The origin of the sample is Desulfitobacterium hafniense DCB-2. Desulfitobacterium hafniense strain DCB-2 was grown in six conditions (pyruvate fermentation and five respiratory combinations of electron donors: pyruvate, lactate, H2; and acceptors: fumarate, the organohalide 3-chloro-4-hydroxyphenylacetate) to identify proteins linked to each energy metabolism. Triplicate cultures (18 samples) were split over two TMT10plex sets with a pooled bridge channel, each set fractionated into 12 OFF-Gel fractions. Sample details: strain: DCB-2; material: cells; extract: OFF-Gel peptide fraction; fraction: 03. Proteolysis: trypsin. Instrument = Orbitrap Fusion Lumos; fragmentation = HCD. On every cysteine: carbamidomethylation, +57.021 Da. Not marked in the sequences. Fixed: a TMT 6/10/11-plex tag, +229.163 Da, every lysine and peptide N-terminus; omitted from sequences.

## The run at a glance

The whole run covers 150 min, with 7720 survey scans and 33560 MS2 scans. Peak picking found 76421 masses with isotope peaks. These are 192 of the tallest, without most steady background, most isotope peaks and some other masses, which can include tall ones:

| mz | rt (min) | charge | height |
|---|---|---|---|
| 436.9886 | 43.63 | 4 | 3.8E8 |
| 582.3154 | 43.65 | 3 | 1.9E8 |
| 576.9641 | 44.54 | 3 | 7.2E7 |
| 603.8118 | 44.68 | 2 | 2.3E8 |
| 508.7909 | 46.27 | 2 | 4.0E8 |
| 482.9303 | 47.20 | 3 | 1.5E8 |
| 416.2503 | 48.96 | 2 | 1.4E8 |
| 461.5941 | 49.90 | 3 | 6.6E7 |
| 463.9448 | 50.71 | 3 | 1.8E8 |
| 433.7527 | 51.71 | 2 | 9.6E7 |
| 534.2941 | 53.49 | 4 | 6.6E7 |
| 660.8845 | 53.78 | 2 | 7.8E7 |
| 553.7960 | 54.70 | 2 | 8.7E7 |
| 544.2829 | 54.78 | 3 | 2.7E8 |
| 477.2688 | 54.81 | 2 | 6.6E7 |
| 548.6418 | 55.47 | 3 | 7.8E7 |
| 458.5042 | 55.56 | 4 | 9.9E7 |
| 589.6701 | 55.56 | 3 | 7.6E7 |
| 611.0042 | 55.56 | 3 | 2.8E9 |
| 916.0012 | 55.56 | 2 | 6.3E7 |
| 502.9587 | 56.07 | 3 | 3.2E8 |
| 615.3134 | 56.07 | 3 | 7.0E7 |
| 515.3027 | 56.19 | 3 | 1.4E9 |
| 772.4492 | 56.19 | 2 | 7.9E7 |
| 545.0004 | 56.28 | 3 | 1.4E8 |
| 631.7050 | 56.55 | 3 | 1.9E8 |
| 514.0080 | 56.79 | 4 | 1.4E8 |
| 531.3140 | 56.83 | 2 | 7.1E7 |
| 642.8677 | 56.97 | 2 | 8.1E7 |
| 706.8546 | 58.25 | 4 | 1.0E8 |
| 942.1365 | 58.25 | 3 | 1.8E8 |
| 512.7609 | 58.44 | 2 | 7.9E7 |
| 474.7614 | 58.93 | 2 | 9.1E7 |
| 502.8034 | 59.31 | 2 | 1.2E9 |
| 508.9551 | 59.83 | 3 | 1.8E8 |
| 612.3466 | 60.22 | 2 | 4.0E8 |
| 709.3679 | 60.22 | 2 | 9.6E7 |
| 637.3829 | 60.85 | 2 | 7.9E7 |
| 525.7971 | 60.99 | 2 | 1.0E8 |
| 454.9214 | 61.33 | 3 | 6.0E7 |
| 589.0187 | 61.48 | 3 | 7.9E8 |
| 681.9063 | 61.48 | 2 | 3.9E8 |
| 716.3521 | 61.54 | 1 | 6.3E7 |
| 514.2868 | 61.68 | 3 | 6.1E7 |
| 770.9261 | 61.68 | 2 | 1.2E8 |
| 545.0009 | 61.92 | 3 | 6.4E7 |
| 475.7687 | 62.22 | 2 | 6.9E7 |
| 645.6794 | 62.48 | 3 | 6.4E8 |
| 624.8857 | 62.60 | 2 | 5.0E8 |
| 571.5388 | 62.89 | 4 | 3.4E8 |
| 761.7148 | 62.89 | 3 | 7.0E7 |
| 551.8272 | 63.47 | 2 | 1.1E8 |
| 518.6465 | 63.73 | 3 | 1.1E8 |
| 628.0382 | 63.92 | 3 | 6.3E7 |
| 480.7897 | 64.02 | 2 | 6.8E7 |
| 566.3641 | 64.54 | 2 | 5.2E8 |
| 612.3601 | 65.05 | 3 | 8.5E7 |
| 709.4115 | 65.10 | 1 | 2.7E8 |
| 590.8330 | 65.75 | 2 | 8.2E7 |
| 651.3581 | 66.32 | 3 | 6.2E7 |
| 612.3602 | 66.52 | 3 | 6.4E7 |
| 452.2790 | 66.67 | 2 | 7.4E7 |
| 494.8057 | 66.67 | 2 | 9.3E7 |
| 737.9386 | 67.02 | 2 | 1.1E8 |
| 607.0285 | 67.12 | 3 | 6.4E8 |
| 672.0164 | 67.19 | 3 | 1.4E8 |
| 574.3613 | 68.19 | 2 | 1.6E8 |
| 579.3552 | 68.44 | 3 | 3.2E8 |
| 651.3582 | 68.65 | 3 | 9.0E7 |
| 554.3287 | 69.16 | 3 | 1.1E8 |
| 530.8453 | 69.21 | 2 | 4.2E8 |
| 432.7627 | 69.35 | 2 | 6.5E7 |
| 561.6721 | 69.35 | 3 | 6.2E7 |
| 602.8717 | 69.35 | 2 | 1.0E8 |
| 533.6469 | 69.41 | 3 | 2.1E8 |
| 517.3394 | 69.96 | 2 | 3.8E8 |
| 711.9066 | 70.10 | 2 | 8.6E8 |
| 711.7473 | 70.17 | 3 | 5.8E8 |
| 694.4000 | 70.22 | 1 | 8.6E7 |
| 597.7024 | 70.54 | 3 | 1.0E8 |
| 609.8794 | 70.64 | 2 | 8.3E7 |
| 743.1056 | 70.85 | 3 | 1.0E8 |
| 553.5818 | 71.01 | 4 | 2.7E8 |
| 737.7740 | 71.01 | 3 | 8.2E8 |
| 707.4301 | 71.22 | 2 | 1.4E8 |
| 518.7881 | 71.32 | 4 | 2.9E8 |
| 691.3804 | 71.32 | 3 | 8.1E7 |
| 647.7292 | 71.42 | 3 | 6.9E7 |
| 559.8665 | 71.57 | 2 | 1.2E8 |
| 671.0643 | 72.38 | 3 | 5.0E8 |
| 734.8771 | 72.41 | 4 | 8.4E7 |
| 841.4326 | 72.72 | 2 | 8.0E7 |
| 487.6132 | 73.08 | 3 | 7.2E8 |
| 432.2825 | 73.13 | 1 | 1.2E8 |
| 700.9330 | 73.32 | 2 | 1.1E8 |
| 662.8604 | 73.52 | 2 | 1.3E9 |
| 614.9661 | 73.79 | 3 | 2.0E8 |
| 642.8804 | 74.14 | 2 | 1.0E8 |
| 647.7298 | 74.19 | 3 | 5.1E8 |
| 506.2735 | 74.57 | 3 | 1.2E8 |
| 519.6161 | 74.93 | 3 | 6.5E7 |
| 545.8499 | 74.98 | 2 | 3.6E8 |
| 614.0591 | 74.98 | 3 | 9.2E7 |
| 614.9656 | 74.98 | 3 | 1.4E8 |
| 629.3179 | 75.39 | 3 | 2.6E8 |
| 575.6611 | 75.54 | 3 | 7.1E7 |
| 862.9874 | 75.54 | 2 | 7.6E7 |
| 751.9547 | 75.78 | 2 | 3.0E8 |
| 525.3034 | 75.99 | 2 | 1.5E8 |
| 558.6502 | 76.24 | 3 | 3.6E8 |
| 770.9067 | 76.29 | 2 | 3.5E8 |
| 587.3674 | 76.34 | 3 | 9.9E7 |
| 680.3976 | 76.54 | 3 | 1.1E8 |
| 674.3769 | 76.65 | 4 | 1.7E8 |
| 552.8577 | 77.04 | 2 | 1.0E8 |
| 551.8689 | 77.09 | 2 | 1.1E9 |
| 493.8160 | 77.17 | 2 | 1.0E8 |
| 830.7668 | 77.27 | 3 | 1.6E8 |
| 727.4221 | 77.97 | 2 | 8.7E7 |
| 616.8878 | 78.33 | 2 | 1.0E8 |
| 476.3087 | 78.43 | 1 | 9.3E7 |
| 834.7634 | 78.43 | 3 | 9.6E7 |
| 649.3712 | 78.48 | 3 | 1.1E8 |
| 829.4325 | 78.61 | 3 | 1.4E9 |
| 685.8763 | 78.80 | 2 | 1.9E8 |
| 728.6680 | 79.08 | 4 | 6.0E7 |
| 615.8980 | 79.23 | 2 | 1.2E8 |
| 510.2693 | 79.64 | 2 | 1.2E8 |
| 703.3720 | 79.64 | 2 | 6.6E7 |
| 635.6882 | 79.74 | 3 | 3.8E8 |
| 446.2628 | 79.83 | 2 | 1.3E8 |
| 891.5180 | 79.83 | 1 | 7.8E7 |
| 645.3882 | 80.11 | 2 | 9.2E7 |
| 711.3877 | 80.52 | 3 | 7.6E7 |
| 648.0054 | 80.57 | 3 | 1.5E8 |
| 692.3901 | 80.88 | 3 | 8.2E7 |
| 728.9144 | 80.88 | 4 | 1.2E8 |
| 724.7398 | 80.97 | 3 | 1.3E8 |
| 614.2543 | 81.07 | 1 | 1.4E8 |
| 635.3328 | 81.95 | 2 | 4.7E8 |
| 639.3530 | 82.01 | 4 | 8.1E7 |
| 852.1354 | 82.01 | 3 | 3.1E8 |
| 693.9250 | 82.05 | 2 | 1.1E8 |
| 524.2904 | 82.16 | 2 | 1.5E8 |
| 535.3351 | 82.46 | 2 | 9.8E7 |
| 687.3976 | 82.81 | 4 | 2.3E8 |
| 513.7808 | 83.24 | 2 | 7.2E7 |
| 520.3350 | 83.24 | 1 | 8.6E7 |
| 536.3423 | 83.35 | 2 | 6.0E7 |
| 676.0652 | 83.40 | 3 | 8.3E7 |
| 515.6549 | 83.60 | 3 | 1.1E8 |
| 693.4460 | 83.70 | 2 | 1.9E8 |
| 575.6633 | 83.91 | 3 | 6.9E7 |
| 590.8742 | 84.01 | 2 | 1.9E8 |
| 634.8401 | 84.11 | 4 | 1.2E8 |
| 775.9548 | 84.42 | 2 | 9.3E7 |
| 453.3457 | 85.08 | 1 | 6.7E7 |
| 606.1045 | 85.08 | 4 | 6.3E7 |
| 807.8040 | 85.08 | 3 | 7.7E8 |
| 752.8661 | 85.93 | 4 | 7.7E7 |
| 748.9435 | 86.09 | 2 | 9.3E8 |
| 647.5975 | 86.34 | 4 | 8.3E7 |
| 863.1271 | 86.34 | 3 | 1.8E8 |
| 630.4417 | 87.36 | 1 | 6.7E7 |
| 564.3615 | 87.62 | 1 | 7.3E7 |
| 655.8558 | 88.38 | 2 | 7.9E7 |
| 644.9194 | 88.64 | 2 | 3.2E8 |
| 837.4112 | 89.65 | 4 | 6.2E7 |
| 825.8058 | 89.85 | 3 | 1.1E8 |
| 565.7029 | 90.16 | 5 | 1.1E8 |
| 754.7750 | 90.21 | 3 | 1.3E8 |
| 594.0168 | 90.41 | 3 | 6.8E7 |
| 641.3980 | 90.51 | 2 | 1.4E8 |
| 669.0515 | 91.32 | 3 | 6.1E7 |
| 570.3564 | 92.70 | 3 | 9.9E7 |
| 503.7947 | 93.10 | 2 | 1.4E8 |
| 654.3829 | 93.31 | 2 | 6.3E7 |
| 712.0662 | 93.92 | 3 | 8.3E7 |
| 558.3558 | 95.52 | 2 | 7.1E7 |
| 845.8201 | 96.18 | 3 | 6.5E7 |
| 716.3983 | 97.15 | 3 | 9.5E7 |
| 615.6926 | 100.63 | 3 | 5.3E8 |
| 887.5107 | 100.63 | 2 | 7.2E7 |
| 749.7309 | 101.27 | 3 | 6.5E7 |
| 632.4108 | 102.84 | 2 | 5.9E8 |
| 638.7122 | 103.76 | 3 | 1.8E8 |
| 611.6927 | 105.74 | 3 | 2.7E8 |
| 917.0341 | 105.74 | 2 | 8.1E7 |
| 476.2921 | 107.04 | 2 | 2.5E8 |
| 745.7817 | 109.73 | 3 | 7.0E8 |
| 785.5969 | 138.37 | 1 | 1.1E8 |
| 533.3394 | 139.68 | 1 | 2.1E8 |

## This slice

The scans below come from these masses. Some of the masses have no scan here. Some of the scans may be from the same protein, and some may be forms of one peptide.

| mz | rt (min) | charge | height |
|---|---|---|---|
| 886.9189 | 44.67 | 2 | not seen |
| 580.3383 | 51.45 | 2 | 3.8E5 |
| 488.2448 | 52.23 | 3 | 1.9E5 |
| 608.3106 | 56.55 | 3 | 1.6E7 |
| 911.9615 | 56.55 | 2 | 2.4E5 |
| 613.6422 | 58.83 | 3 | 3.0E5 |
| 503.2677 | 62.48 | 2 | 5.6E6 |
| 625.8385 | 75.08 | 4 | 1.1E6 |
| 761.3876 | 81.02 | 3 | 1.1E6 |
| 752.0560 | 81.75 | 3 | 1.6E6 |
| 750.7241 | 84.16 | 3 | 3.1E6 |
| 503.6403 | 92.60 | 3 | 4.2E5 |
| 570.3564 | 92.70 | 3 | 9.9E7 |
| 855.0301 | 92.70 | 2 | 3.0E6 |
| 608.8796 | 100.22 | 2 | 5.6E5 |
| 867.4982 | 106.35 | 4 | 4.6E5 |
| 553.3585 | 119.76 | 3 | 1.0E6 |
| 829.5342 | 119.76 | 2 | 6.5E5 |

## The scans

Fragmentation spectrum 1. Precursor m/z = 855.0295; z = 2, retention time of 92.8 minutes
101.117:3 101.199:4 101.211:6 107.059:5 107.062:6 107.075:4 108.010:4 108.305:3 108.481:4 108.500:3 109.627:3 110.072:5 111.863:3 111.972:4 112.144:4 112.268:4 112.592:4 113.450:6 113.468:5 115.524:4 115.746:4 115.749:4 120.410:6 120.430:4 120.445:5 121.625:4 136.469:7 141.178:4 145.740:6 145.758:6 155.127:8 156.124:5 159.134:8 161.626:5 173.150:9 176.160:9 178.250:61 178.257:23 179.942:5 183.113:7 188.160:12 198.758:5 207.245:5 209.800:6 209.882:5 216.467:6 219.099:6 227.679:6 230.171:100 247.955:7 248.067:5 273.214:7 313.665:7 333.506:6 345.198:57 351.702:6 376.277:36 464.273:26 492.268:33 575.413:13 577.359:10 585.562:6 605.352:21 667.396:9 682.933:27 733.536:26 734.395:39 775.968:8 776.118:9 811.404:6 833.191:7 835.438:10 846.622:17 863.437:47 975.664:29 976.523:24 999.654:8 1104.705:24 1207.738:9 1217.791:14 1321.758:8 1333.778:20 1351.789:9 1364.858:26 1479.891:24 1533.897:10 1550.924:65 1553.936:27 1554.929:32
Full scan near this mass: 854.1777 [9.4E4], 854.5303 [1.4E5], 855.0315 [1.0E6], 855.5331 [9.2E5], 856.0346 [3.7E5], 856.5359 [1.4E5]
Peptide: DFLEEIKK
Confidence: almost certain
From: Isocitrate dehydrogenase [NADP] (Dhaf_1523, B8FP50)
Fragment ions: [(230.171, "intact tag"), (345.198, "b(1)"), (376.277, "y(1)"), (464.273, "a(2)"), (492.268, "b(2)"), (577.359, "a(3)"), (605.352, "b(3)"), (667.396, "b(7)++"), (682.933, "y(7)++"), (733.536, "y(2)"), (734.395, "b(4)"), (835.438, "a(5)"), (846.622, "y(3)"), (863.437, "b(5)"), (975.664, "y(4)"), (976.523, "b(6)"), (1104.705, "y(5)"), (1217.791, "y(6)"), (1333.778, "b(7)"), (1364.858, "y(7)")]

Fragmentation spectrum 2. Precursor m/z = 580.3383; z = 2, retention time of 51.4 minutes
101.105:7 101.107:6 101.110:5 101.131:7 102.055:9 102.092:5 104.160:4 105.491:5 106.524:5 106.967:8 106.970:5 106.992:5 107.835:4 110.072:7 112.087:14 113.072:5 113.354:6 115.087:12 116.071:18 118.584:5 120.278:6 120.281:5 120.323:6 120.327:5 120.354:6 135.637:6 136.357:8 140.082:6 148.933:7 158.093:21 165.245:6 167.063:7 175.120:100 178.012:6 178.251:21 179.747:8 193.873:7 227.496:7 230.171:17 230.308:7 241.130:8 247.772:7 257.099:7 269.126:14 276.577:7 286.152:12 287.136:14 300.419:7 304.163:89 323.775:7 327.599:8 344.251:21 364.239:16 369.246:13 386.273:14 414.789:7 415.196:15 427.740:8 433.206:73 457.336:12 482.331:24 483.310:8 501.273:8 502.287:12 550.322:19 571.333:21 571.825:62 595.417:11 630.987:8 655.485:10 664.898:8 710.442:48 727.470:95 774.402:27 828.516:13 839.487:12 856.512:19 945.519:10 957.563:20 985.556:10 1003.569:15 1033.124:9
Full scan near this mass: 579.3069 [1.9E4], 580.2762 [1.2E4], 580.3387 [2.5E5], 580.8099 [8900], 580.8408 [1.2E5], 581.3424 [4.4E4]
Peptide: RIIDEER
Confidence: more likely than not
From: DUF3893 domain-containing protein (Dhaf_0647, B8FVS6), if the peptide is right
Fragment ions: [(102.055, "imm. E"), (112.087, "imm. R-NH3"), (158.093, "y(1)-NH3"), (175.120, "y(1)"), (230.171, "intact tag"), (286.152, "y(2)-H2O"), (287.136, "y(2)-NH3"), (304.163, "y(2)"), (364.239, "b(4)++"), (386.273, "b(1)"), (415.196, "y(3)-H2O"), (433.206, "y(3)"), (482.331, "b(2)-NH3"), (571.333, "precursor-H2O++"), (571.825, "precursor-NH3++"), (595.417, "b(3)-NH3"), (710.442, "b(4)-NH3"), (727.470, "b(4)"), (774.402, "y(6)"), (828.516, "a(5)"), (839.487, "b(5)-NH3"), (856.512, "b(5)"), (957.563, "a(6)"), (985.556, "b(6)")]

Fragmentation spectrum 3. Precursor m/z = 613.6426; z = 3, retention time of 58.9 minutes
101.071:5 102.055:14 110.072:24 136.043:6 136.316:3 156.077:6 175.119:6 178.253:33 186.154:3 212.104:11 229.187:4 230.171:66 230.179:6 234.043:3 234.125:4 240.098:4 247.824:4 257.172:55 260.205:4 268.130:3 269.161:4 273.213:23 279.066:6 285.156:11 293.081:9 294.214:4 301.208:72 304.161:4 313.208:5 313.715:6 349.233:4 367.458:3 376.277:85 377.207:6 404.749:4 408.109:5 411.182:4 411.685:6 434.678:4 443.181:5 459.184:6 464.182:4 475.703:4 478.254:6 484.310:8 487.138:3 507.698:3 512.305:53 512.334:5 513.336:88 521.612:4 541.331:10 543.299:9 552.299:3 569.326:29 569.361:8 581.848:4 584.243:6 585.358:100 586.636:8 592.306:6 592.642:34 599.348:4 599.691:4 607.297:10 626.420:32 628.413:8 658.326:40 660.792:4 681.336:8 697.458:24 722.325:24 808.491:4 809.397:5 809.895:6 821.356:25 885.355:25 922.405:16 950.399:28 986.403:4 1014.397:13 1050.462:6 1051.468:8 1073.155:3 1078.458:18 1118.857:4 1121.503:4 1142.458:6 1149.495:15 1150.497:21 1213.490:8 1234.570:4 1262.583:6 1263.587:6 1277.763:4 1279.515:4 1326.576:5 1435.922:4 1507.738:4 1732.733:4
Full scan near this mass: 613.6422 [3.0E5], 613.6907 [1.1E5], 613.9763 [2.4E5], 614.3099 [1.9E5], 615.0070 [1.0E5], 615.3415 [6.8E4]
Peptide: M[Oxidation]TEDM[Dioxidation]EQALHK
Confidence: highly likely
From: Methyl-accepting chemotaxis sensory transducer with Cache sensor (Dhaf_0079, B8FY43)
Fragment ions: [(101.071, "imm. Q"), (102.055, "imm. E"), (110.072, "imm. H"), (230.171, "intact tag"), (257.172, "y(2)++"), (313.715, "y(3)++"), (349.233, "y(4)++"), (376.277, "y(1)"), (377.207, "b(1)"), (404.749, "y(5)-NH3++"), (408.109, "internal EDM[Dioxidation]"), (478.254, "b(2)"), (513.336, "y(2)"), (543.299, "b(3)-CH4SO"), (592.306, "precursor-CH4SO+++"), (607.297, "b(3)"), (626.420, "y(3)"), (658.326, "b(4)-CH4SO"), (681.336, "y(9)++"), (697.458, "y(4)"), (722.325, "b(4)"), (808.491, "y(5)-NH3"), (821.356, "b(5)-CH4SO"), (885.355, "b(5)"), (950.399, "b(6)-CH4SO"), (986.403, "a(6)"), (1014.397, "b(6)"), (1078.458, "b(7)-CH4SO"), (1142.458, "b(7)"), (1149.495, "b(8)-CH4SO"), (1150.497, "b(8)-CH4SO iso1"), (1213.490, "b(8)"), (1262.583, "b(9)-CH4SO"), (1263.587, "b(9)-CH4SO iso1"), (1326.576, "b(9)")]

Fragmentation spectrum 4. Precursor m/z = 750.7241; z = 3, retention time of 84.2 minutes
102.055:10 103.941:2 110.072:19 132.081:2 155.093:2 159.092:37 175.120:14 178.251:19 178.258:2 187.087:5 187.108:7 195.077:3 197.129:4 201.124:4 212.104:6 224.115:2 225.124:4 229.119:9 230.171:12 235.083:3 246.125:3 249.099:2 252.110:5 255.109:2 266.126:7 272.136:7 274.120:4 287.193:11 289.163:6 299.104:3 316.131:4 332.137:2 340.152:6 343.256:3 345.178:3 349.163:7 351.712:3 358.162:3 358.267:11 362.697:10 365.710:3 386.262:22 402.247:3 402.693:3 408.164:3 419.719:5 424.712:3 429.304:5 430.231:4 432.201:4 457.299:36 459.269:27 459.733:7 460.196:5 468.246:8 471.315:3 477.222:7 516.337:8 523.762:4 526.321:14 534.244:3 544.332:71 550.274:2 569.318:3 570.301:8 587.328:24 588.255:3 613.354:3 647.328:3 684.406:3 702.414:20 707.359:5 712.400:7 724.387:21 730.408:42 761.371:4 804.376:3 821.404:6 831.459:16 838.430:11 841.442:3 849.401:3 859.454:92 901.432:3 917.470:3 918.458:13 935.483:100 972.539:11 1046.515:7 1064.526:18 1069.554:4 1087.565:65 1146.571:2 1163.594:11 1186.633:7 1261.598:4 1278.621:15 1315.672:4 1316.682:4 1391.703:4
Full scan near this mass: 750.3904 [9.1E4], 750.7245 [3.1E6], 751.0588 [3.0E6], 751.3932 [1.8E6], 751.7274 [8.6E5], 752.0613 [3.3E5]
Peptide: GVASWEIDVEPNHQGINR
Confidence: almost certain
From: SHOCT domain-containing protein (Dhaf_0980, B8FYF3)
Fragment ions: [(102.055, "imm. E"), (110.072, "imm. H"), (159.092, "imm. W"), (175.120, "y(1)"), (201.124, "internal ID-CO"), (212.104, "internal PN"), (224.115, "internal NH-CO"), (229.119, "internal ID"), (230.171, "intact tag"), (246.125, "internal SW-CO"), (252.110, "internal NH"), (266.126, "internal HQ"), (272.136, "y(2)-NH3"), (274.120, "internal SW"), (287.193, "b(1)"), (289.163, "y(2)"), (316.131, "internal WE"), (340.152, "internal EID-H2O"), (349.163, "internal PNH"), (358.162, "internal EID"), (358.267, "a(2)"), (362.697, "y(6)++"), (386.262, "b(2)"), (402.247, "y(3)"), (419.719, "y(7)++"), (429.304, "a(3)"), (457.299, "b(3)"), (459.269, "y(4)"), (459.733, "y(8)-NH3++"), (468.246, "y(8)++"), (477.222, "internal PNHQ"), (516.337, "a(4)"), (523.762, "y(9)-H2O++"), (526.321, "b(4)-H2O"), (534.244, "internal PNHQG"), (544.332, "b(4)"), (570.301, "y(5)-NH3"), (587.328, "y(5)"), (647.328, "internal PNHQGI"), (702.414, "a(5)"), (707.359, "y(6)-NH3"), (712.400, "b(5)-H2O"), (724.387, "y(6)"), (730.408, "b(5)"), (821.404, "y(7)-NH3"), (831.459, "a(6)"), (838.430, "y(7)"), (841.442, "b(6)-H2O"), (859.454, "b(6)"), (918.458, "y(8)-NH3"), (935.483, "y(8)"), (972.539, "b(7)"), (1046.515, "y(9)-H2O"), (1064.526, "y(9)"), (1069.554, "b(8)-H2O"), (1087.565, "b(8)"), (1146.571, "y(10)-NH3"), (1163.594, "y(10)"), (1186.633, "b(9)"), (1261.598, "y(11)-NH3"), (1278.621, "y(11)"), (1315.672, "b(10)"), (1316.682, "b(10) iso1"), (1391.703, "y(12)")]

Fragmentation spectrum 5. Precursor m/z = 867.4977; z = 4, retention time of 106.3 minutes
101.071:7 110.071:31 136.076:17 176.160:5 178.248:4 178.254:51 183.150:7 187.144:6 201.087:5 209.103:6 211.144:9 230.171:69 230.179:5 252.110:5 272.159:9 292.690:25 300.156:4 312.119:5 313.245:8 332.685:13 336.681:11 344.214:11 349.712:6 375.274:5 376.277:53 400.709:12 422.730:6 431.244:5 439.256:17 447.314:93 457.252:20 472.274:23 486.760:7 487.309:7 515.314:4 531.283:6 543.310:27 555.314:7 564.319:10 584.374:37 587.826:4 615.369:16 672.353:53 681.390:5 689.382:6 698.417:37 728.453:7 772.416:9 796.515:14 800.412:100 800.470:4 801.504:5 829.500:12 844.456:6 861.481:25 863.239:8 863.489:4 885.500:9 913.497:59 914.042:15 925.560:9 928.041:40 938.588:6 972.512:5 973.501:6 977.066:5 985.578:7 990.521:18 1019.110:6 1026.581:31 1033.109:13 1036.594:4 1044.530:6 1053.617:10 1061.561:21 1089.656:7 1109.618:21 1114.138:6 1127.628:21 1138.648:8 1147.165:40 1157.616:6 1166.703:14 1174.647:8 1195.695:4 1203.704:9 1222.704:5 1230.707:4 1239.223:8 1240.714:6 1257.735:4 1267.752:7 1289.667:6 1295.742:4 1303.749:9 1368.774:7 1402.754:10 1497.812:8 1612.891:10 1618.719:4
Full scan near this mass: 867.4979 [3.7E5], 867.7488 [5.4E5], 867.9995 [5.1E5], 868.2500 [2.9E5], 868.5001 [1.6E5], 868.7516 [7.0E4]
Peptide: NQAEQLLTLQEKPILDIAEYNHAK
Confidence: almost certain
From: Aluminium resistance family protein (Dhaf_2723, B8FWD7)
Fragment ions: [(101.071, "imm. Q"), (110.071, "imm. H"), (136.076, "imm. Y"), (183.150, "internal PI-CO"), (201.087, "internal AE"), (209.103, "internal HA"), (211.144, "internal PI"), (230.171, "intact tag"), (252.110, "internal NH"), (292.690, "y(3)++"), (300.156, "internal DIA"), (344.214, "b(1)"), (349.712, "y(4)++"), (376.277, "y(1)"), (422.730, "y(5)-NH3++"), (431.244, "y(5)++"), (439.256, "internal PILD"), (447.314, "y(2)"), (472.274, "b(2)"), (486.760, "y(6)-H2O++"), (487.309, "internal EK"), (515.314, "a(3)"), (531.283, "y(7)++"), (543.310, "b(3)"), (584.374, "y(3)"), (587.826, "y(8)++"), (615.369, "internal QEK"), (672.353, "b(4)"), (681.390, "y(4)-NH3"), (698.417, "y(4)"), (728.453, "internal LQEK"), (772.416, "a(5)"), (800.412, "b(5)"), (844.456, "y(5)-NH3"), (861.481, "y(5)"), (863.239, "precursor-NH3++++"), (863.489, "precursor-NH3++++ iso1"), (885.500, "a(6)"), (913.497, "b(6)"), (928.041, "b(12)++"), (972.512, "y(6)-H2O"), (973.501, "y(6)-NH3"), (977.066, "y(13)-NH3++"), (985.578, "y(13)++"), (990.521, "y(6)"), (1026.581, "b(7)"), (1033.109, "b(14)++"), (1044.530, "y(7)-NH3"), (1061.561, "y(7)"), (1089.656, "b(15)++"), (1109.618, "b(8)-H2O"), (1114.138, "y(15)++"), (1127.628, "b(8)"), (1138.648, "b(16)-NH3++"), (1147.165, "b(16)++"), (1157.616, "y(8)-NH3"), (1174.647, "y(8)"), (1203.704, "b(17)++"), (1222.704, "b(9)-H2O"), (1230.707, "b(18)-NH3++"), (1239.223, "b(18)++"), (1240.714, "b(9)"), (1289.667, "y(9)"), (1303.749, "b(19)++"), (1368.774, "b(10)"), (1402.754, "y(10)"), (1497.812, "b(11)"), (1612.891, "y(12)")]

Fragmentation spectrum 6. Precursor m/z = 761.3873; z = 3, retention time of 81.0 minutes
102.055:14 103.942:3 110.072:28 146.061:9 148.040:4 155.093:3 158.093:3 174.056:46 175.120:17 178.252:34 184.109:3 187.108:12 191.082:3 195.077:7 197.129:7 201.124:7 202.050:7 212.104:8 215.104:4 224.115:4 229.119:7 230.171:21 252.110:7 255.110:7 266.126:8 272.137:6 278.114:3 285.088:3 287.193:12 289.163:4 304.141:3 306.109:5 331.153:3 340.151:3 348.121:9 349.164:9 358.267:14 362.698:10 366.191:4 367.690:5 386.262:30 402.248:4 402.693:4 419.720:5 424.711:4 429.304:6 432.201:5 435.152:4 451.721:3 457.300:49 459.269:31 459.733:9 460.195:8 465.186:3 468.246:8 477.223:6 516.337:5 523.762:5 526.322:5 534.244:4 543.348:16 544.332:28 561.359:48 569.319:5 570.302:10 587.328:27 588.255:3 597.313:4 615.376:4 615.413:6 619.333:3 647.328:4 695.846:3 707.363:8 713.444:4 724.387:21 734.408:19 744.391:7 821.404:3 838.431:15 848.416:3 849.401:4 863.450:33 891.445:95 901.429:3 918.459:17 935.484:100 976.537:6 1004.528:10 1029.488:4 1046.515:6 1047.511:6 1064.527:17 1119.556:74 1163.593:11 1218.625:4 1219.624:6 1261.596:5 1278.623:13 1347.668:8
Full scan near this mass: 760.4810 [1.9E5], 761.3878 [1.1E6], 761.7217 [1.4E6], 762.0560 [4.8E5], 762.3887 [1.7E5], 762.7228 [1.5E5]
Against scan 4, this peptide measures about 31.99 Da heavier. The peaks in common include that scan's y(6)++, y(7), y(7)++, y(8), y(8)++, y(9), y(10) and y(11). Moved by the same mass: scan 4's b(6) to 891.445, b(7) to 1004.528, b(8) to 1119.556, b(9) to 1218.625, b(10) to 1347.668.
Peptide: GVASW[Dioxidation]EIDVEPNHQGINR
Confidence: highly likely
From: SHOCT domain-containing protein (Dhaf_0980, B8FYF3)
Fragment ions: [(102.055, "imm. E"), (110.072, "imm. H"), (158.093, "y(1)-NH3"), (175.120, "y(1)"), (184.109, "internal PN-CO"), (187.108, "internal DV-CO"), (201.124, "internal ID-CO"), (212.104, "internal PN"), (215.104, "internal DV"), (224.115, "internal NH-CO"), (229.119, "internal ID"), (230.171, "intact tag"), (252.110, "internal NH"), (266.126, "internal HQ"), (272.137, "y(2)-NH3"), (278.114, "internal SW[Dioxidation]-CO"), (287.193, "b(1)"), (289.163, "y(2)"), (306.109, "internal SW[Dioxidation]"), (348.121, "internal W[Dioxidation]E"), (349.164, "internal PNH"), (358.267, "a(2)"), (362.698, "y(6)++"), (386.262, "b(2)"), (402.248, "y(3)"), (419.720, "y(7)++"), (429.304, "a(3)"), (435.152, "internal SW[Dioxidation]E"), (457.300, "b(3)"), (459.269, "y(4)"), (459.733, "y(8)-NH3++"), (468.246, "y(8)++"), (477.223, "internal PNHQ"), (516.337, "a(4)"), (523.762, "y(9)-H2O++"), (526.322, "b(4)-H2O"), (534.244, "internal PNHQG"), (544.332, "b(4)"), (570.302, "y(5)-NH3"), (587.328, "y(5)"), (647.328, "internal PNHQGI"), (707.363, "y(6)-NH3"), (724.387, "y(6)"), (744.391, "b(5)-H2O"), (821.404, "y(7)-NH3"), (838.431, "y(7)"), (848.416, "b(13)++"), (863.450, "a(6)"), (891.445, "b(6)"), (918.459, "y(8)-NH3"), (935.484, "y(8)"), (976.537, "a(7)"), (1004.528, "b(7)"), (1046.515, "y(9)-H2O"), (1047.511, "y(9)-H2O iso1"), (1064.527, "y(9)"), (1119.556, "b(8)"), (1163.593, "y(10)"), (1218.625, "b(9)"), (1219.624, "b(9) iso1"), (1261.596, "y(11)-NH3"), (1278.623, "y(11)"), (1347.668, "b(10)")]

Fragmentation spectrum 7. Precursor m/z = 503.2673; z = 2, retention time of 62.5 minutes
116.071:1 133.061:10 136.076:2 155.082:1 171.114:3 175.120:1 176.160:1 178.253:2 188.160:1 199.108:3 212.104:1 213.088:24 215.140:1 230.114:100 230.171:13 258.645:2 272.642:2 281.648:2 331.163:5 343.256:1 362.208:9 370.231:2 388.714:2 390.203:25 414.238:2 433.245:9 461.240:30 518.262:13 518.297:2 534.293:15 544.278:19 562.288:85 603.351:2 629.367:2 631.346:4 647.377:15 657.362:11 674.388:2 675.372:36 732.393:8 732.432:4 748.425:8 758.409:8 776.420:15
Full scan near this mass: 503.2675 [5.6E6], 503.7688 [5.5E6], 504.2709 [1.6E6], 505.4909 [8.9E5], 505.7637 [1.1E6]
Peptide: CATITPN
Confidence: almost certain
From: Isocitrate dehydrogenase [NADP] (Dhaf_1523, B8FP50)
Fragment ions: [(133.061, "y(1)"), (171.114, "internal TP-CO"), (199.108, "internal TP"), (212.104, "y(2)-H2O"), (213.088, "y(2)-NH3"), (215.140, "internal TI"), (230.114, "y(2)"), (230.171, "intact tag"), (331.163, "y(3)"), (362.208, "a(1)"), (390.203, "b(1)"), (433.245, "a(2)"), (461.240, "b(2)"), (534.293, "a(3)"), (544.278, "b(3)-H2O"), (562.288, "b(3)"), (647.377, "a(4)"), (657.362, "b(4)-H2O"), (675.372, "b(4)"), (748.425, "a(5)"), (758.409, "b(5)-H2O"), (776.420, "b(5)")]

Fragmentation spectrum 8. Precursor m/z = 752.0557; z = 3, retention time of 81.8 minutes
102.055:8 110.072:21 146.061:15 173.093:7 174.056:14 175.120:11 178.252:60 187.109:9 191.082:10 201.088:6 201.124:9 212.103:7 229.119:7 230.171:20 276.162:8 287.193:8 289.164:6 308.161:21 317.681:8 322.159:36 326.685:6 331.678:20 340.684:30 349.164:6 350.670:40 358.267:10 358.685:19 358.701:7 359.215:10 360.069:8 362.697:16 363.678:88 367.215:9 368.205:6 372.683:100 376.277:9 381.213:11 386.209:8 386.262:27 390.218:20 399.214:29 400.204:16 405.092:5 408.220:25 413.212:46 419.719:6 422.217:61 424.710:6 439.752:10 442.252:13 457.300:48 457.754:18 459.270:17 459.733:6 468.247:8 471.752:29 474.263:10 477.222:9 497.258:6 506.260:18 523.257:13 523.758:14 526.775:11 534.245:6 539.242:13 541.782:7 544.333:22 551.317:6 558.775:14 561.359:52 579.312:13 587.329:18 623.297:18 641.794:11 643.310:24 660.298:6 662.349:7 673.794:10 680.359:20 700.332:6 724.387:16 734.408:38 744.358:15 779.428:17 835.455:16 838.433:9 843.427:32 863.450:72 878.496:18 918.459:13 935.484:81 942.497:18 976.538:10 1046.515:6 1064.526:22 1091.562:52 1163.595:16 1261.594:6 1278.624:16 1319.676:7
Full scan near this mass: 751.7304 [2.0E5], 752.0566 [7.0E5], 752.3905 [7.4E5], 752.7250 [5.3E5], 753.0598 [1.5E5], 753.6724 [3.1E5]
Against scan 4, the neutral mass is about 3.99 Da heavier. Shared peaks include that scan's y(6)++, y(7), y(7)++, y(8), y(8)++, y(9), y(10) and y(11). Shifted by that mass: scan 4's b(5) to 734.408, b(6) to 863.450, b(7) to 976.538, b(8) to 1091.562, b(10) to 1319.676.
Peptide: GVASW[Trp->Kynurenin]EIDVEPNHQGINR
Confidence: highly likely
From: SHOCT domain-containing protein (Dhaf_0980, B8FYF3)
Fragment ions: [(102.055, "imm. E"), (110.072, "imm. H"), (175.120, "y(1)"), (230.171, "intact tag"), (287.193, "b(1)"), (289.164, "y(2)"), (349.164, "internal PNH"), (358.267, "a(2)"), (362.697, "y(6)++"), (386.262, "b(2)"), (419.719, "y(7)++"), (457.300, "b(3)"), (459.270, "y(4)"), (459.733, "y(8)-NH3++"), (468.247, "y(8)++"), (477.222, "internal PNHQ"), (523.758, "y(9)-H2O++"), (534.245, "internal PNHQG"), (544.333, "b(4)"), (587.329, "y(5)"), (724.387, "y(6)"), (734.408, "b(5)"), (835.455, "a(6)"), (838.433, "y(7)"), (863.450, "b(6)"), (918.459, "y(8)-NH3"), (935.484, "y(8)"), (976.538, "b(7)"), (1046.515, "y(9)-H2O"), (1064.526, "y(9)"), (1091.562, "b(8)"), (1163.595, "y(10)"), (1261.594, "y(11)-NH3"), (1278.624, "y(11)"), (1319.676, "b(10)")]

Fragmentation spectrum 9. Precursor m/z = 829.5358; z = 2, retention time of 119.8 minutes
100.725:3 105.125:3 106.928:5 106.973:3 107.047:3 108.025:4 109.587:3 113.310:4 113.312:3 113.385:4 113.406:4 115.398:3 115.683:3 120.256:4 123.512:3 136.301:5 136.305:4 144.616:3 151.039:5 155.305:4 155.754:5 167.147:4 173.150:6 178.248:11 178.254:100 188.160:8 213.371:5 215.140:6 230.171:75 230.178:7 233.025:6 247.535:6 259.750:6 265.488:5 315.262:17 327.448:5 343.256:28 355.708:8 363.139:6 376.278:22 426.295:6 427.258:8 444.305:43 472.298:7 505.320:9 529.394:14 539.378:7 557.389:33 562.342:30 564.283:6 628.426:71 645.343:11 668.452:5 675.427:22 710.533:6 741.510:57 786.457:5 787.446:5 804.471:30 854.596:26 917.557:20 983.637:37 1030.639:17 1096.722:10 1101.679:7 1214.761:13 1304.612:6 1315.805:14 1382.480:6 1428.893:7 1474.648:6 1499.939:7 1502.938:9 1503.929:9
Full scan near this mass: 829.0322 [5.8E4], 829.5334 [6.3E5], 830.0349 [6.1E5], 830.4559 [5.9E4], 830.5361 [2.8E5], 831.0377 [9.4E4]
Peptide: LTLALIEIGEK
Confidence: almost certain
From: DUF3893 domain-containing protein (Dhaf_0647, B8FVS6)
Fragment ions: [(215.140, "internal TL"), (230.171, "intact tag"), (315.262, "a(1)"), (343.256, "b(1)"), (376.278, "y(1)"), (426.295, "b(2)-H2O"), (427.258, "internal ALIE"), (444.305, "b(2)"), (505.320, "y(2)"), (529.394, "a(3)"), (539.378, "b(3)-H2O"), (557.389, "b(3)"), (562.342, "y(3)"), (628.426, "b(4)"), (675.427, "y(4)"), (741.510, "b(5)"), (786.457, "y(5)-H2O"), (787.446, "y(5)-NH3"), (804.471, "y(5)"), (854.596, "b(6)"), (917.557, "y(6)"), (983.637, "b(7)"), (1030.639, "y(7)"), (1096.722, "b(8)"), (1101.679, "y(8)"), (1214.761, "y(9)"), (1315.805, "y(10)")]

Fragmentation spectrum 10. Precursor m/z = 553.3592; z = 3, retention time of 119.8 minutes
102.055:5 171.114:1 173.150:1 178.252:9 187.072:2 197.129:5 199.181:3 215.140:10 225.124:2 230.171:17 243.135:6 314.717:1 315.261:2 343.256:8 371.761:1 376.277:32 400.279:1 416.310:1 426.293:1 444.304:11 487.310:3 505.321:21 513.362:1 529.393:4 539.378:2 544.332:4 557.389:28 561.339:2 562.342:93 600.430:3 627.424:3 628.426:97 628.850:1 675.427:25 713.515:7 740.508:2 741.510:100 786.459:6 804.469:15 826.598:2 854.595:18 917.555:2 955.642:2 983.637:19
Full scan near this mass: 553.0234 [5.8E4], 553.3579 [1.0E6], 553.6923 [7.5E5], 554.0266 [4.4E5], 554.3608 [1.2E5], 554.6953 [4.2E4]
The same neutral mass as scan 9, at another charge and at about the same time. The peaks in common include that scan's b(6), b(7), y(1), y(2), y(3), y(4), y(5) and y(6).
Peptide: LTLALIEIGEK
Confidence: almost certain
From: DUF3893 domain-containing protein (Dhaf_0647, B8FVS6)
Fragment ions: [(102.055, "imm. E"), (171.114, "internal IG"), (187.072, "internal GE"), (197.129, "internal TL-H2O"), (215.140, "internal TL"), (225.124, "internal IE-H2O"), (230.171, "intact tag"), (243.135, "internal IE"), (315.261, "a(1)"), (343.256, "b(1)"), (376.277, "y(1)"), (416.310, "a(2)"), (426.293, "b(2)-H2O"), (444.304, "b(2)"), (487.310, "y(2)-H2O"), (505.321, "y(2)"), (529.393, "a(3)"), (539.378, "b(3)-H2O"), (544.332, "y(3)-H2O"), (557.389, "b(3)"), (562.342, "y(3)"), (600.430, "a(4)"), (628.426, "b(4)"), (675.427, "y(4)"), (713.515, "a(5)"), (741.510, "b(5)"), (786.459, "y(5)-H2O"), (804.469, "y(5)"), (826.598, "a(6)"), (854.595, "b(6)"), (917.555, "y(6)"), (955.642, "a(7)"), (983.637, "b(7)")]

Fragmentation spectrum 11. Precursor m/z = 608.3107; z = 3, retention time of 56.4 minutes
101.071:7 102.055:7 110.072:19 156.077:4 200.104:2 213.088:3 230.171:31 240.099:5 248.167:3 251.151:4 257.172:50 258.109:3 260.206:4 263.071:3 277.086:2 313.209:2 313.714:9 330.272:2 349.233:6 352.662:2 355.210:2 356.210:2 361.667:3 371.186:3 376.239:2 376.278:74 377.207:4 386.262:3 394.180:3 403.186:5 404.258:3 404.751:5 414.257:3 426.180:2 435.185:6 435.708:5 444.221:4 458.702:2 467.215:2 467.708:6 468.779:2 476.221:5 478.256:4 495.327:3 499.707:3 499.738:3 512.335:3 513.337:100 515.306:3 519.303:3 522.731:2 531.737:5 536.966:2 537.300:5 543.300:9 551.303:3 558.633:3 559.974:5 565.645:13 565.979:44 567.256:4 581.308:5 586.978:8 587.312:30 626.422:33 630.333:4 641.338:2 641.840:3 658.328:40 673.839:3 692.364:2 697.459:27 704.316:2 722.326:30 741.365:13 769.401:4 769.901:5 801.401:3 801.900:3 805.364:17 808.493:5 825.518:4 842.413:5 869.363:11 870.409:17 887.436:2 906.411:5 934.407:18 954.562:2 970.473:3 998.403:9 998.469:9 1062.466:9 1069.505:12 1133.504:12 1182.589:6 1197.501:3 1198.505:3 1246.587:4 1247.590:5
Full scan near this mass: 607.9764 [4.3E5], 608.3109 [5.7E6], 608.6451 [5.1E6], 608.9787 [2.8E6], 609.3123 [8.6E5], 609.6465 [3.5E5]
Compared with scan 3, this peptide measures about 16.00 Da lighter. Shared peaks include that scan's b(4), y(1), y(2), y(2)++, y(3), y(3)++, y(4) and y(4)++. Shifted by that mass: that scan's b(5) to 869.363, b(6) to 998.403, b(8) to 1197.501.
Peptide: M[Oxidation]TEDM[Oxidation]EQALHK
Confidence: almost certain
From: Methyl-accepting chemotaxis sensory transducer with Cache sensor (Dhaf_0079, B8FY43)
Fragment ions: [(101.071, "imm. Q"), (102.055, "imm. E"), (110.072, "imm. H"), (200.104, "internal QA"), (230.171, "intact tag"), (240.099, "internal EQ-H2O"), (251.151, "internal LH"), (257.172, "y(2)++"), (258.109, "internal EQ"), (263.071, "internal DM[Oxidation]"), (277.086, "internal M[Oxidation]E"), (313.714, "y(3)++"), (349.233, "y(4)++"), (376.278, "y(1)"), (377.207, "b(1)"), (404.751, "y(5)-NH3++"), (414.257, "b(2)-CH4SO"), (468.779, "y(6)-H2O++"), (478.256, "b(2)"), (495.327, "y(2)-H2O"), (513.337, "y(2)"), (519.303, "y(7)-CH4SO++"), (543.300, "b(3)-CH4SO"), (551.303, "y(7)++"), (586.978, "precursor-CH4SO+++"), (626.422, "y(3)"), (658.328, "b(4)-CH4SO"), (697.459, "y(4)"), (704.316, "b(4)-H2O"), (722.326, "b(4)"), (805.364, "b(5)-CH4SO"), (808.493, "y(5)-NH3"), (825.518, "y(5)"), (869.363, "b(5)"), (934.407, "b(6)-CH4SO"), (954.562, "y(6)"), (998.403, "b(6)"), (1062.466, "b(7)-CH4SO"), (1133.504, "b(8)-CH4SO"), (1197.501, "b(8)"), (1198.505, "b(8) iso1"), (1246.587, "b(9)-CH4SO"), (1247.590, "b(9)-CH4SO iso1")]

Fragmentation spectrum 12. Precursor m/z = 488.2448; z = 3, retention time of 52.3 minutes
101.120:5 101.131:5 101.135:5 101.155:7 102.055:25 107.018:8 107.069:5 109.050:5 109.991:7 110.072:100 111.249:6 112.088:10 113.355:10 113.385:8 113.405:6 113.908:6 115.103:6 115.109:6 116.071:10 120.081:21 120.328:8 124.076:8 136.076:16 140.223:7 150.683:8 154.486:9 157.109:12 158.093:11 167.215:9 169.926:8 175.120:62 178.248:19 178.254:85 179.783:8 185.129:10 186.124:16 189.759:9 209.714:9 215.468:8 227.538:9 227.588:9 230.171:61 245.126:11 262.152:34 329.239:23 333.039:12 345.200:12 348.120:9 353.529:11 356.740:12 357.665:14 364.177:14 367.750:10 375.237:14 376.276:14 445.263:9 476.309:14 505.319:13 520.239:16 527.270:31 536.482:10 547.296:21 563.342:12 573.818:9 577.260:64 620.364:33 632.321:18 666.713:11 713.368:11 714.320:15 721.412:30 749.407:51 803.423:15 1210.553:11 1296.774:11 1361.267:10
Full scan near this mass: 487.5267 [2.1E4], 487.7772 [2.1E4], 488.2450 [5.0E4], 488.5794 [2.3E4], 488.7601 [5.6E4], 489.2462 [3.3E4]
Peptide: VFSGEHGEESR
Confidence: almost certain
From: Isocitrate dehydrogenase [NADP] (Dhaf_1523, B8FP50)
Fragment ions: [(102.055, "imm. E"), (110.072, "imm. H"), (112.088, "imm. R-NH3"), (120.081, "imm. F"), (157.109, "y(1)-H2O"), (158.093, "y(1)-NH3"), (175.120, "y(1)"), (230.171, "intact tag"), (245.126, "y(2)-NH3"), (262.152, "y(2)"), (329.239, "b(1)"), (357.665, "y(6)++"), (476.309, "b(2)"), (520.239, "y(4)"), (563.342, "b(3)"), (577.260, "y(5)"), (620.364, "b(4)"), (714.320, "y(6)"), (721.412, "a(5)"), (749.407, "b(5)")]

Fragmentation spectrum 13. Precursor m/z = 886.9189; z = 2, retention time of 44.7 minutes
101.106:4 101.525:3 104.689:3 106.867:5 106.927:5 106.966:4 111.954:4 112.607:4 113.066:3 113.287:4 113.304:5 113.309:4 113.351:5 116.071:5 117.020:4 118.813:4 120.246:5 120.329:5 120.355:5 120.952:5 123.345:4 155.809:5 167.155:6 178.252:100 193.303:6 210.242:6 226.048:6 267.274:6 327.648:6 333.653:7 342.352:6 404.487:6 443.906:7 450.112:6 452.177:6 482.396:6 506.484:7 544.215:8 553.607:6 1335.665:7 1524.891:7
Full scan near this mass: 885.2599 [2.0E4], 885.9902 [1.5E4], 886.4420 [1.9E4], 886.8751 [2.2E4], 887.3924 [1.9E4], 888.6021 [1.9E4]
Peptide: unidentified

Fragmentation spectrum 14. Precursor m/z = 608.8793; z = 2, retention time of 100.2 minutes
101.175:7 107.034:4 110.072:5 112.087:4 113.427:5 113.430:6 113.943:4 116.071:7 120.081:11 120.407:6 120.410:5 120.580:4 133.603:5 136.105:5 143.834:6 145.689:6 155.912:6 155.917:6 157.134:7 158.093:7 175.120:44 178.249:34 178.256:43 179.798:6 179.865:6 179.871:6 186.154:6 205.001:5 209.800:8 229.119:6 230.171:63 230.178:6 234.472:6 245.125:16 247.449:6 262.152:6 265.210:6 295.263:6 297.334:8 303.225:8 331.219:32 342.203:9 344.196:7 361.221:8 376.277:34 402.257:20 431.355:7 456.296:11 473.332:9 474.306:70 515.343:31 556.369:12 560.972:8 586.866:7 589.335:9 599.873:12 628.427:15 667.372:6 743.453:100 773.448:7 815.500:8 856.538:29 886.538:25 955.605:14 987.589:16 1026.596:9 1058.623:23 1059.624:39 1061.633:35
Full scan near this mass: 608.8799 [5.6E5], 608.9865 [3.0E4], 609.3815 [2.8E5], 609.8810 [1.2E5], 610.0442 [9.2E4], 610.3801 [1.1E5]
Peptide: TALLDLVSR
Confidence: almost certain
From: DUF3893 domain-containing protein (Dhaf_0647, B8FVS6)
Fragment ions: [(112.087, "imm. R-NH3"), (158.093, "y(1)-NH3"), (175.120, "y(1)"), (229.119, "internal LD"), (230.171, "intact tag"), (245.125, "y(2)-NH3"), (262.152, "y(2)"), (303.225, "a(1)"), (331.219, "b(1)"), (342.203, "internal LLD"), (344.196, "y(3)-NH3"), (361.221, "y(3)"), (402.257, "b(2)"), (456.296, "y(4)-H2O"), (474.306, "y(4)"), (515.343, "b(3)"), (589.335, "y(5)"), (599.873, "precursor-H2O++"), (628.427, "b(4)"), (743.453, "b(5)"), (815.500, "y(7)"), (856.538, "b(6)"), (886.538, "y(8)"), (955.605, "b(7)")]

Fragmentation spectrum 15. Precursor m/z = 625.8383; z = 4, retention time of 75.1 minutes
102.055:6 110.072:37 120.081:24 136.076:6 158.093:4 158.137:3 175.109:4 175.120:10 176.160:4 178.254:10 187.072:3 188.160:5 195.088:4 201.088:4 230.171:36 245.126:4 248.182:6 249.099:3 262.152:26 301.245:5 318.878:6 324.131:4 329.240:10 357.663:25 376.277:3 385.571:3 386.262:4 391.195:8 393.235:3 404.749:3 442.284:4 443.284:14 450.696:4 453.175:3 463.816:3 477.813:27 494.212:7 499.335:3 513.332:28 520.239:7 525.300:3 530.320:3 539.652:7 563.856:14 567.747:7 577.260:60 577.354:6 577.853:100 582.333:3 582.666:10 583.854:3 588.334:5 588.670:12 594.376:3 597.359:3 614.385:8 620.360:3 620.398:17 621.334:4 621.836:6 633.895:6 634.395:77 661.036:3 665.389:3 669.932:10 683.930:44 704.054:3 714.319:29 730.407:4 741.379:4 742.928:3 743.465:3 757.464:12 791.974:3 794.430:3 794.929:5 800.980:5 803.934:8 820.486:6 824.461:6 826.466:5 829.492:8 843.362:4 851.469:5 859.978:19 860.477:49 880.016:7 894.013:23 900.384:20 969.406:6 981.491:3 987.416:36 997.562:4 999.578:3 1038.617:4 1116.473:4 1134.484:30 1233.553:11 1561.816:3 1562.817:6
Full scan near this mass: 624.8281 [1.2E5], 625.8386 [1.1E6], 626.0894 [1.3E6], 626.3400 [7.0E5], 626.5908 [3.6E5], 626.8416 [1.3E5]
Compared with scan 12, this peptide measures about 1037.61 Da heavier. Shared peaks include that scan's b(1), y(1), y(2), y(4), y(5), y(6) and y(6)++.
Peptide: VGGPGKAELVFSGEHGEESR
Confidence: almost certain
From: Isocitrate dehydrogenase [NADP] (Dhaf_1523, B8FP50)
Fragment ions: [(102.055, "imm. E"), (110.072, "imm. H"), (120.081, "imm. F"), (158.093, "y(1)-NH3"), (175.120, "y(1)"), (187.072, "internal GE"), (195.088, "internal HG"), (201.088, "internal AE"), (230.171, "intact tag"), (245.126, "y(2)-NH3"), (262.152, "y(2)"), (301.245, "a(1)"), (324.131, "internal GEH"), (329.240, "b(1)"), (357.663, "y(6)++"), (386.262, "b(2)"), (391.195, "y(3)"), (443.284, "b(3)"), (450.696, "y(8)++"), (453.175, "internal EHGE"), (477.813, "b(6)++"), (494.212, "y(9)++"), (513.332, "b(7)++"), (520.239, "y(4)"), (567.747, "y(10)++"), (577.260, "y(5)"), (577.853, "b(8)++"), (597.359, "b(5)"), (621.334, "precursor-H2O++++"), (634.395, "b(9)++"), (661.036, "b(16)+++"), (683.930, "b(10)++"), (704.054, "b(17)+++"), (714.319, "y(6)"), (757.464, "b(11)++"), (791.974, "b(12)-H2O++"), (800.980, "b(12)++"), (820.486, "b(13)-H2O++"), (829.492, "b(13)++"), (843.362, "y(7)"), (894.013, "b(14)++"), (900.384, "y(8)"), (969.406, "y(9)-H2O"), (987.416, "y(9)"), (1116.473, "y(10)-H2O"), (1134.484, "y(10)"), (1233.553, "y(11)")]

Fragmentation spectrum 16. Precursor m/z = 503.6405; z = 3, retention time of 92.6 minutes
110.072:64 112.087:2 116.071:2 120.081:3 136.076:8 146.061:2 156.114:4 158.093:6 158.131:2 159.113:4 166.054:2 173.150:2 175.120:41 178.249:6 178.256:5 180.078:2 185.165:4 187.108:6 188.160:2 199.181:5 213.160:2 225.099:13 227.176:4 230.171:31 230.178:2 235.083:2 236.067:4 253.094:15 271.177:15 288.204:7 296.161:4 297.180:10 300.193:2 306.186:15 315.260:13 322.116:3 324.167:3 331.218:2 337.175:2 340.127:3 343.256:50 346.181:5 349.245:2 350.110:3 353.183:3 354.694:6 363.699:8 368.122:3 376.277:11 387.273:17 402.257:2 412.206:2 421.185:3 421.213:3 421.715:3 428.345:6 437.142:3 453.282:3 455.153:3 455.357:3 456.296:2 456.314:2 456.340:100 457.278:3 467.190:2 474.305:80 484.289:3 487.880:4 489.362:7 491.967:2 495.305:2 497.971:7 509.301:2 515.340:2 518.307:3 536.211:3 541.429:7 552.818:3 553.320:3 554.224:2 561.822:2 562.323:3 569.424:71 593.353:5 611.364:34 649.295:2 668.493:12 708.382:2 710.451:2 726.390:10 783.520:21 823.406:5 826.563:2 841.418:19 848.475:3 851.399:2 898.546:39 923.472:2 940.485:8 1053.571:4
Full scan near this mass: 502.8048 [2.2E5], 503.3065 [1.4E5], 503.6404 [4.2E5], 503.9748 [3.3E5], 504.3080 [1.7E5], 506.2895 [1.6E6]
Peptide: LLLVDDHSVLR
Confidence: almost certain
From: Stage 0 sporulation protein A homolog (Dhaf_1230, B8G172)
Fragment ions: [(110.072, "imm. H"), (112.087, "imm. R-NH3"), (158.093, "y(1)-NH3"), (159.113, "internal SV-CO"), (175.120, "y(1)"), (185.165, "internal LV-CO"), (187.108, "internal SV"), (199.181, "internal LL-CO"), (213.160, "internal LV"), (225.099, "internal HS"), (227.176, "internal LL"), (230.171, "intact tag"), (253.094, "internal DH"), (271.177, "y(2)-NH3"), (288.204, "y(2)"), (297.180, "y(5)-H2O++"), (300.193, "internal SVL"), (306.186, "y(5)++"), (315.260, "a(1)"), (322.116, "internal DHS-H2O"), (324.167, "internal HSV"), (340.127, "internal DHS"), (343.256, "b(1)"), (354.694, "y(6)-H2O++"), (363.699, "y(6)++"), (368.122, "internal DDH"), (387.273, "y(3)"), (412.206, "y(7)-H2O++"), (421.213, "y(7)++"), (428.345, "a(2)"), (455.153, "internal DDHS"), (456.296, "y(4)-H2O"), (456.340, "b(2)"), (457.278, "y(4)-NH3"), (467.190, "internal VDDH"), (474.305, "y(4)"), (509.301, "b(7)-H2O++"), (518.307, "b(7)++"), (541.429, "a(3)"), (552.818, "b(8)-H2O++"), (553.320, "b(8)-H2O++ iso1"), (561.822, "b(8)++"), (569.424, "b(3)"), (593.353, "y(5)-H2O"), (611.364, "y(5)"), (668.493, "b(4)"), (708.382, "y(6)-H2O"), (726.390, "y(6)"), (783.520, "b(5)"), (823.406, "y(7)-H2O"), (841.418, "y(7)"), (898.546, "b(6)"), (940.485, "y(8)"), (1053.571, "y(9)")]

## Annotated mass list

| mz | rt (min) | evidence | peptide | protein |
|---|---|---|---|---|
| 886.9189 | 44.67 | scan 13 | unlabelled | - |
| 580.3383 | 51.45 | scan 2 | RIIDEER (uncertain) | DUF3893 domain-containing protein (B8FVS6), if the peptide is right |
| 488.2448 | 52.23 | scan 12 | VFSGEHGEESR | Isocitrate dehydrogenase [NADP] (B8FP50) |
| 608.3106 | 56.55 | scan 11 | M[Oxidation]TEDM[Oxidation]EQALHK | Methyl-accepting chemotaxis sensory transducer with Cache sensor (B8FY43) |
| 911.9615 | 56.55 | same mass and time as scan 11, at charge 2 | M[Oxidation]TEDM[Oxidation]EQALHK | Methyl-accepting chemotaxis sensory transducer with Cache sensor (B8FY43) |
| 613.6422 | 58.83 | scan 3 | M[Oxidation]TEDM[Dioxidation]EQALHK | Methyl-accepting chemotaxis sensory transducer with Cache sensor (B8FY43) |
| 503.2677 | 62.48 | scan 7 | CATITPN | Isocitrate dehydrogenase [NADP] (B8FP50) |
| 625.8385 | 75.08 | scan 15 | VGGPGKAELVFSGEHGEESR | Isocitrate dehydrogenase [NADP] (B8FP50) |
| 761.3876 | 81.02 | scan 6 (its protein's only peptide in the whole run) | GVASW[Dioxidation]EIDVEPNHQGINR | SHOCT domain-containing protein (B8FYF3) (rests on one peptide) |
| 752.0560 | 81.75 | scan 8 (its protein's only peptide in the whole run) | GVASW[Trp->Kynurenin]EIDVEPNHQGINR | SHOCT domain-containing protein (B8FYF3) (rests on one peptide) |
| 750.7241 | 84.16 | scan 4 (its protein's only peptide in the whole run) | GVASWEIDVEPNHQGINR | SHOCT domain-containing protein (B8FYF3) (rests on one peptide) |
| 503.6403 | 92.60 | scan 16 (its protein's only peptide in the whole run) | LLLVDDHSVLR | Stage 0 sporulation protein A homolog (B8G172) (rests on one peptide) |
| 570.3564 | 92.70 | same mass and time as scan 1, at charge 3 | DFLEEIKK | Isocitrate dehydrogenase [NADP] (B8FP50) |
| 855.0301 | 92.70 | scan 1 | DFLEEIKK | Isocitrate dehydrogenase [NADP] (B8FP50) |
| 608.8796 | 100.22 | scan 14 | TALLDLVSR | DUF3893 domain-containing protein (B8FVS6) |
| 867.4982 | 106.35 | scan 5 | NQAEQLLTLQEKPILDIAEYNHAK | Aluminium resistance family protein (B8FWD7) |
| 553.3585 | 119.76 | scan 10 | LTLALIEIGEK | DUF3893 domain-containing protein (B8FVS6) |
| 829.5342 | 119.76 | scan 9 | LTLALIEIGEK | DUF3893 domain-containing protein (B8FVS6) |

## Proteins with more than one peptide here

- Scans 1, 7, 12 and 15: 4 peptides of Isocitrate dehydrogenase [NADP] (Dhaf_1523, B8FP50). These scans cover residues 73-79, 146-165 and 389-396 of its 403 residues.
- Scans 9, 10 and 14: 2 peptides of DUF3893 domain-containing protein (Dhaf_0647, B8FVS6). These scans cover residues 337-345 and 468-478 of its 854 residues. Scan 2 may belong here too.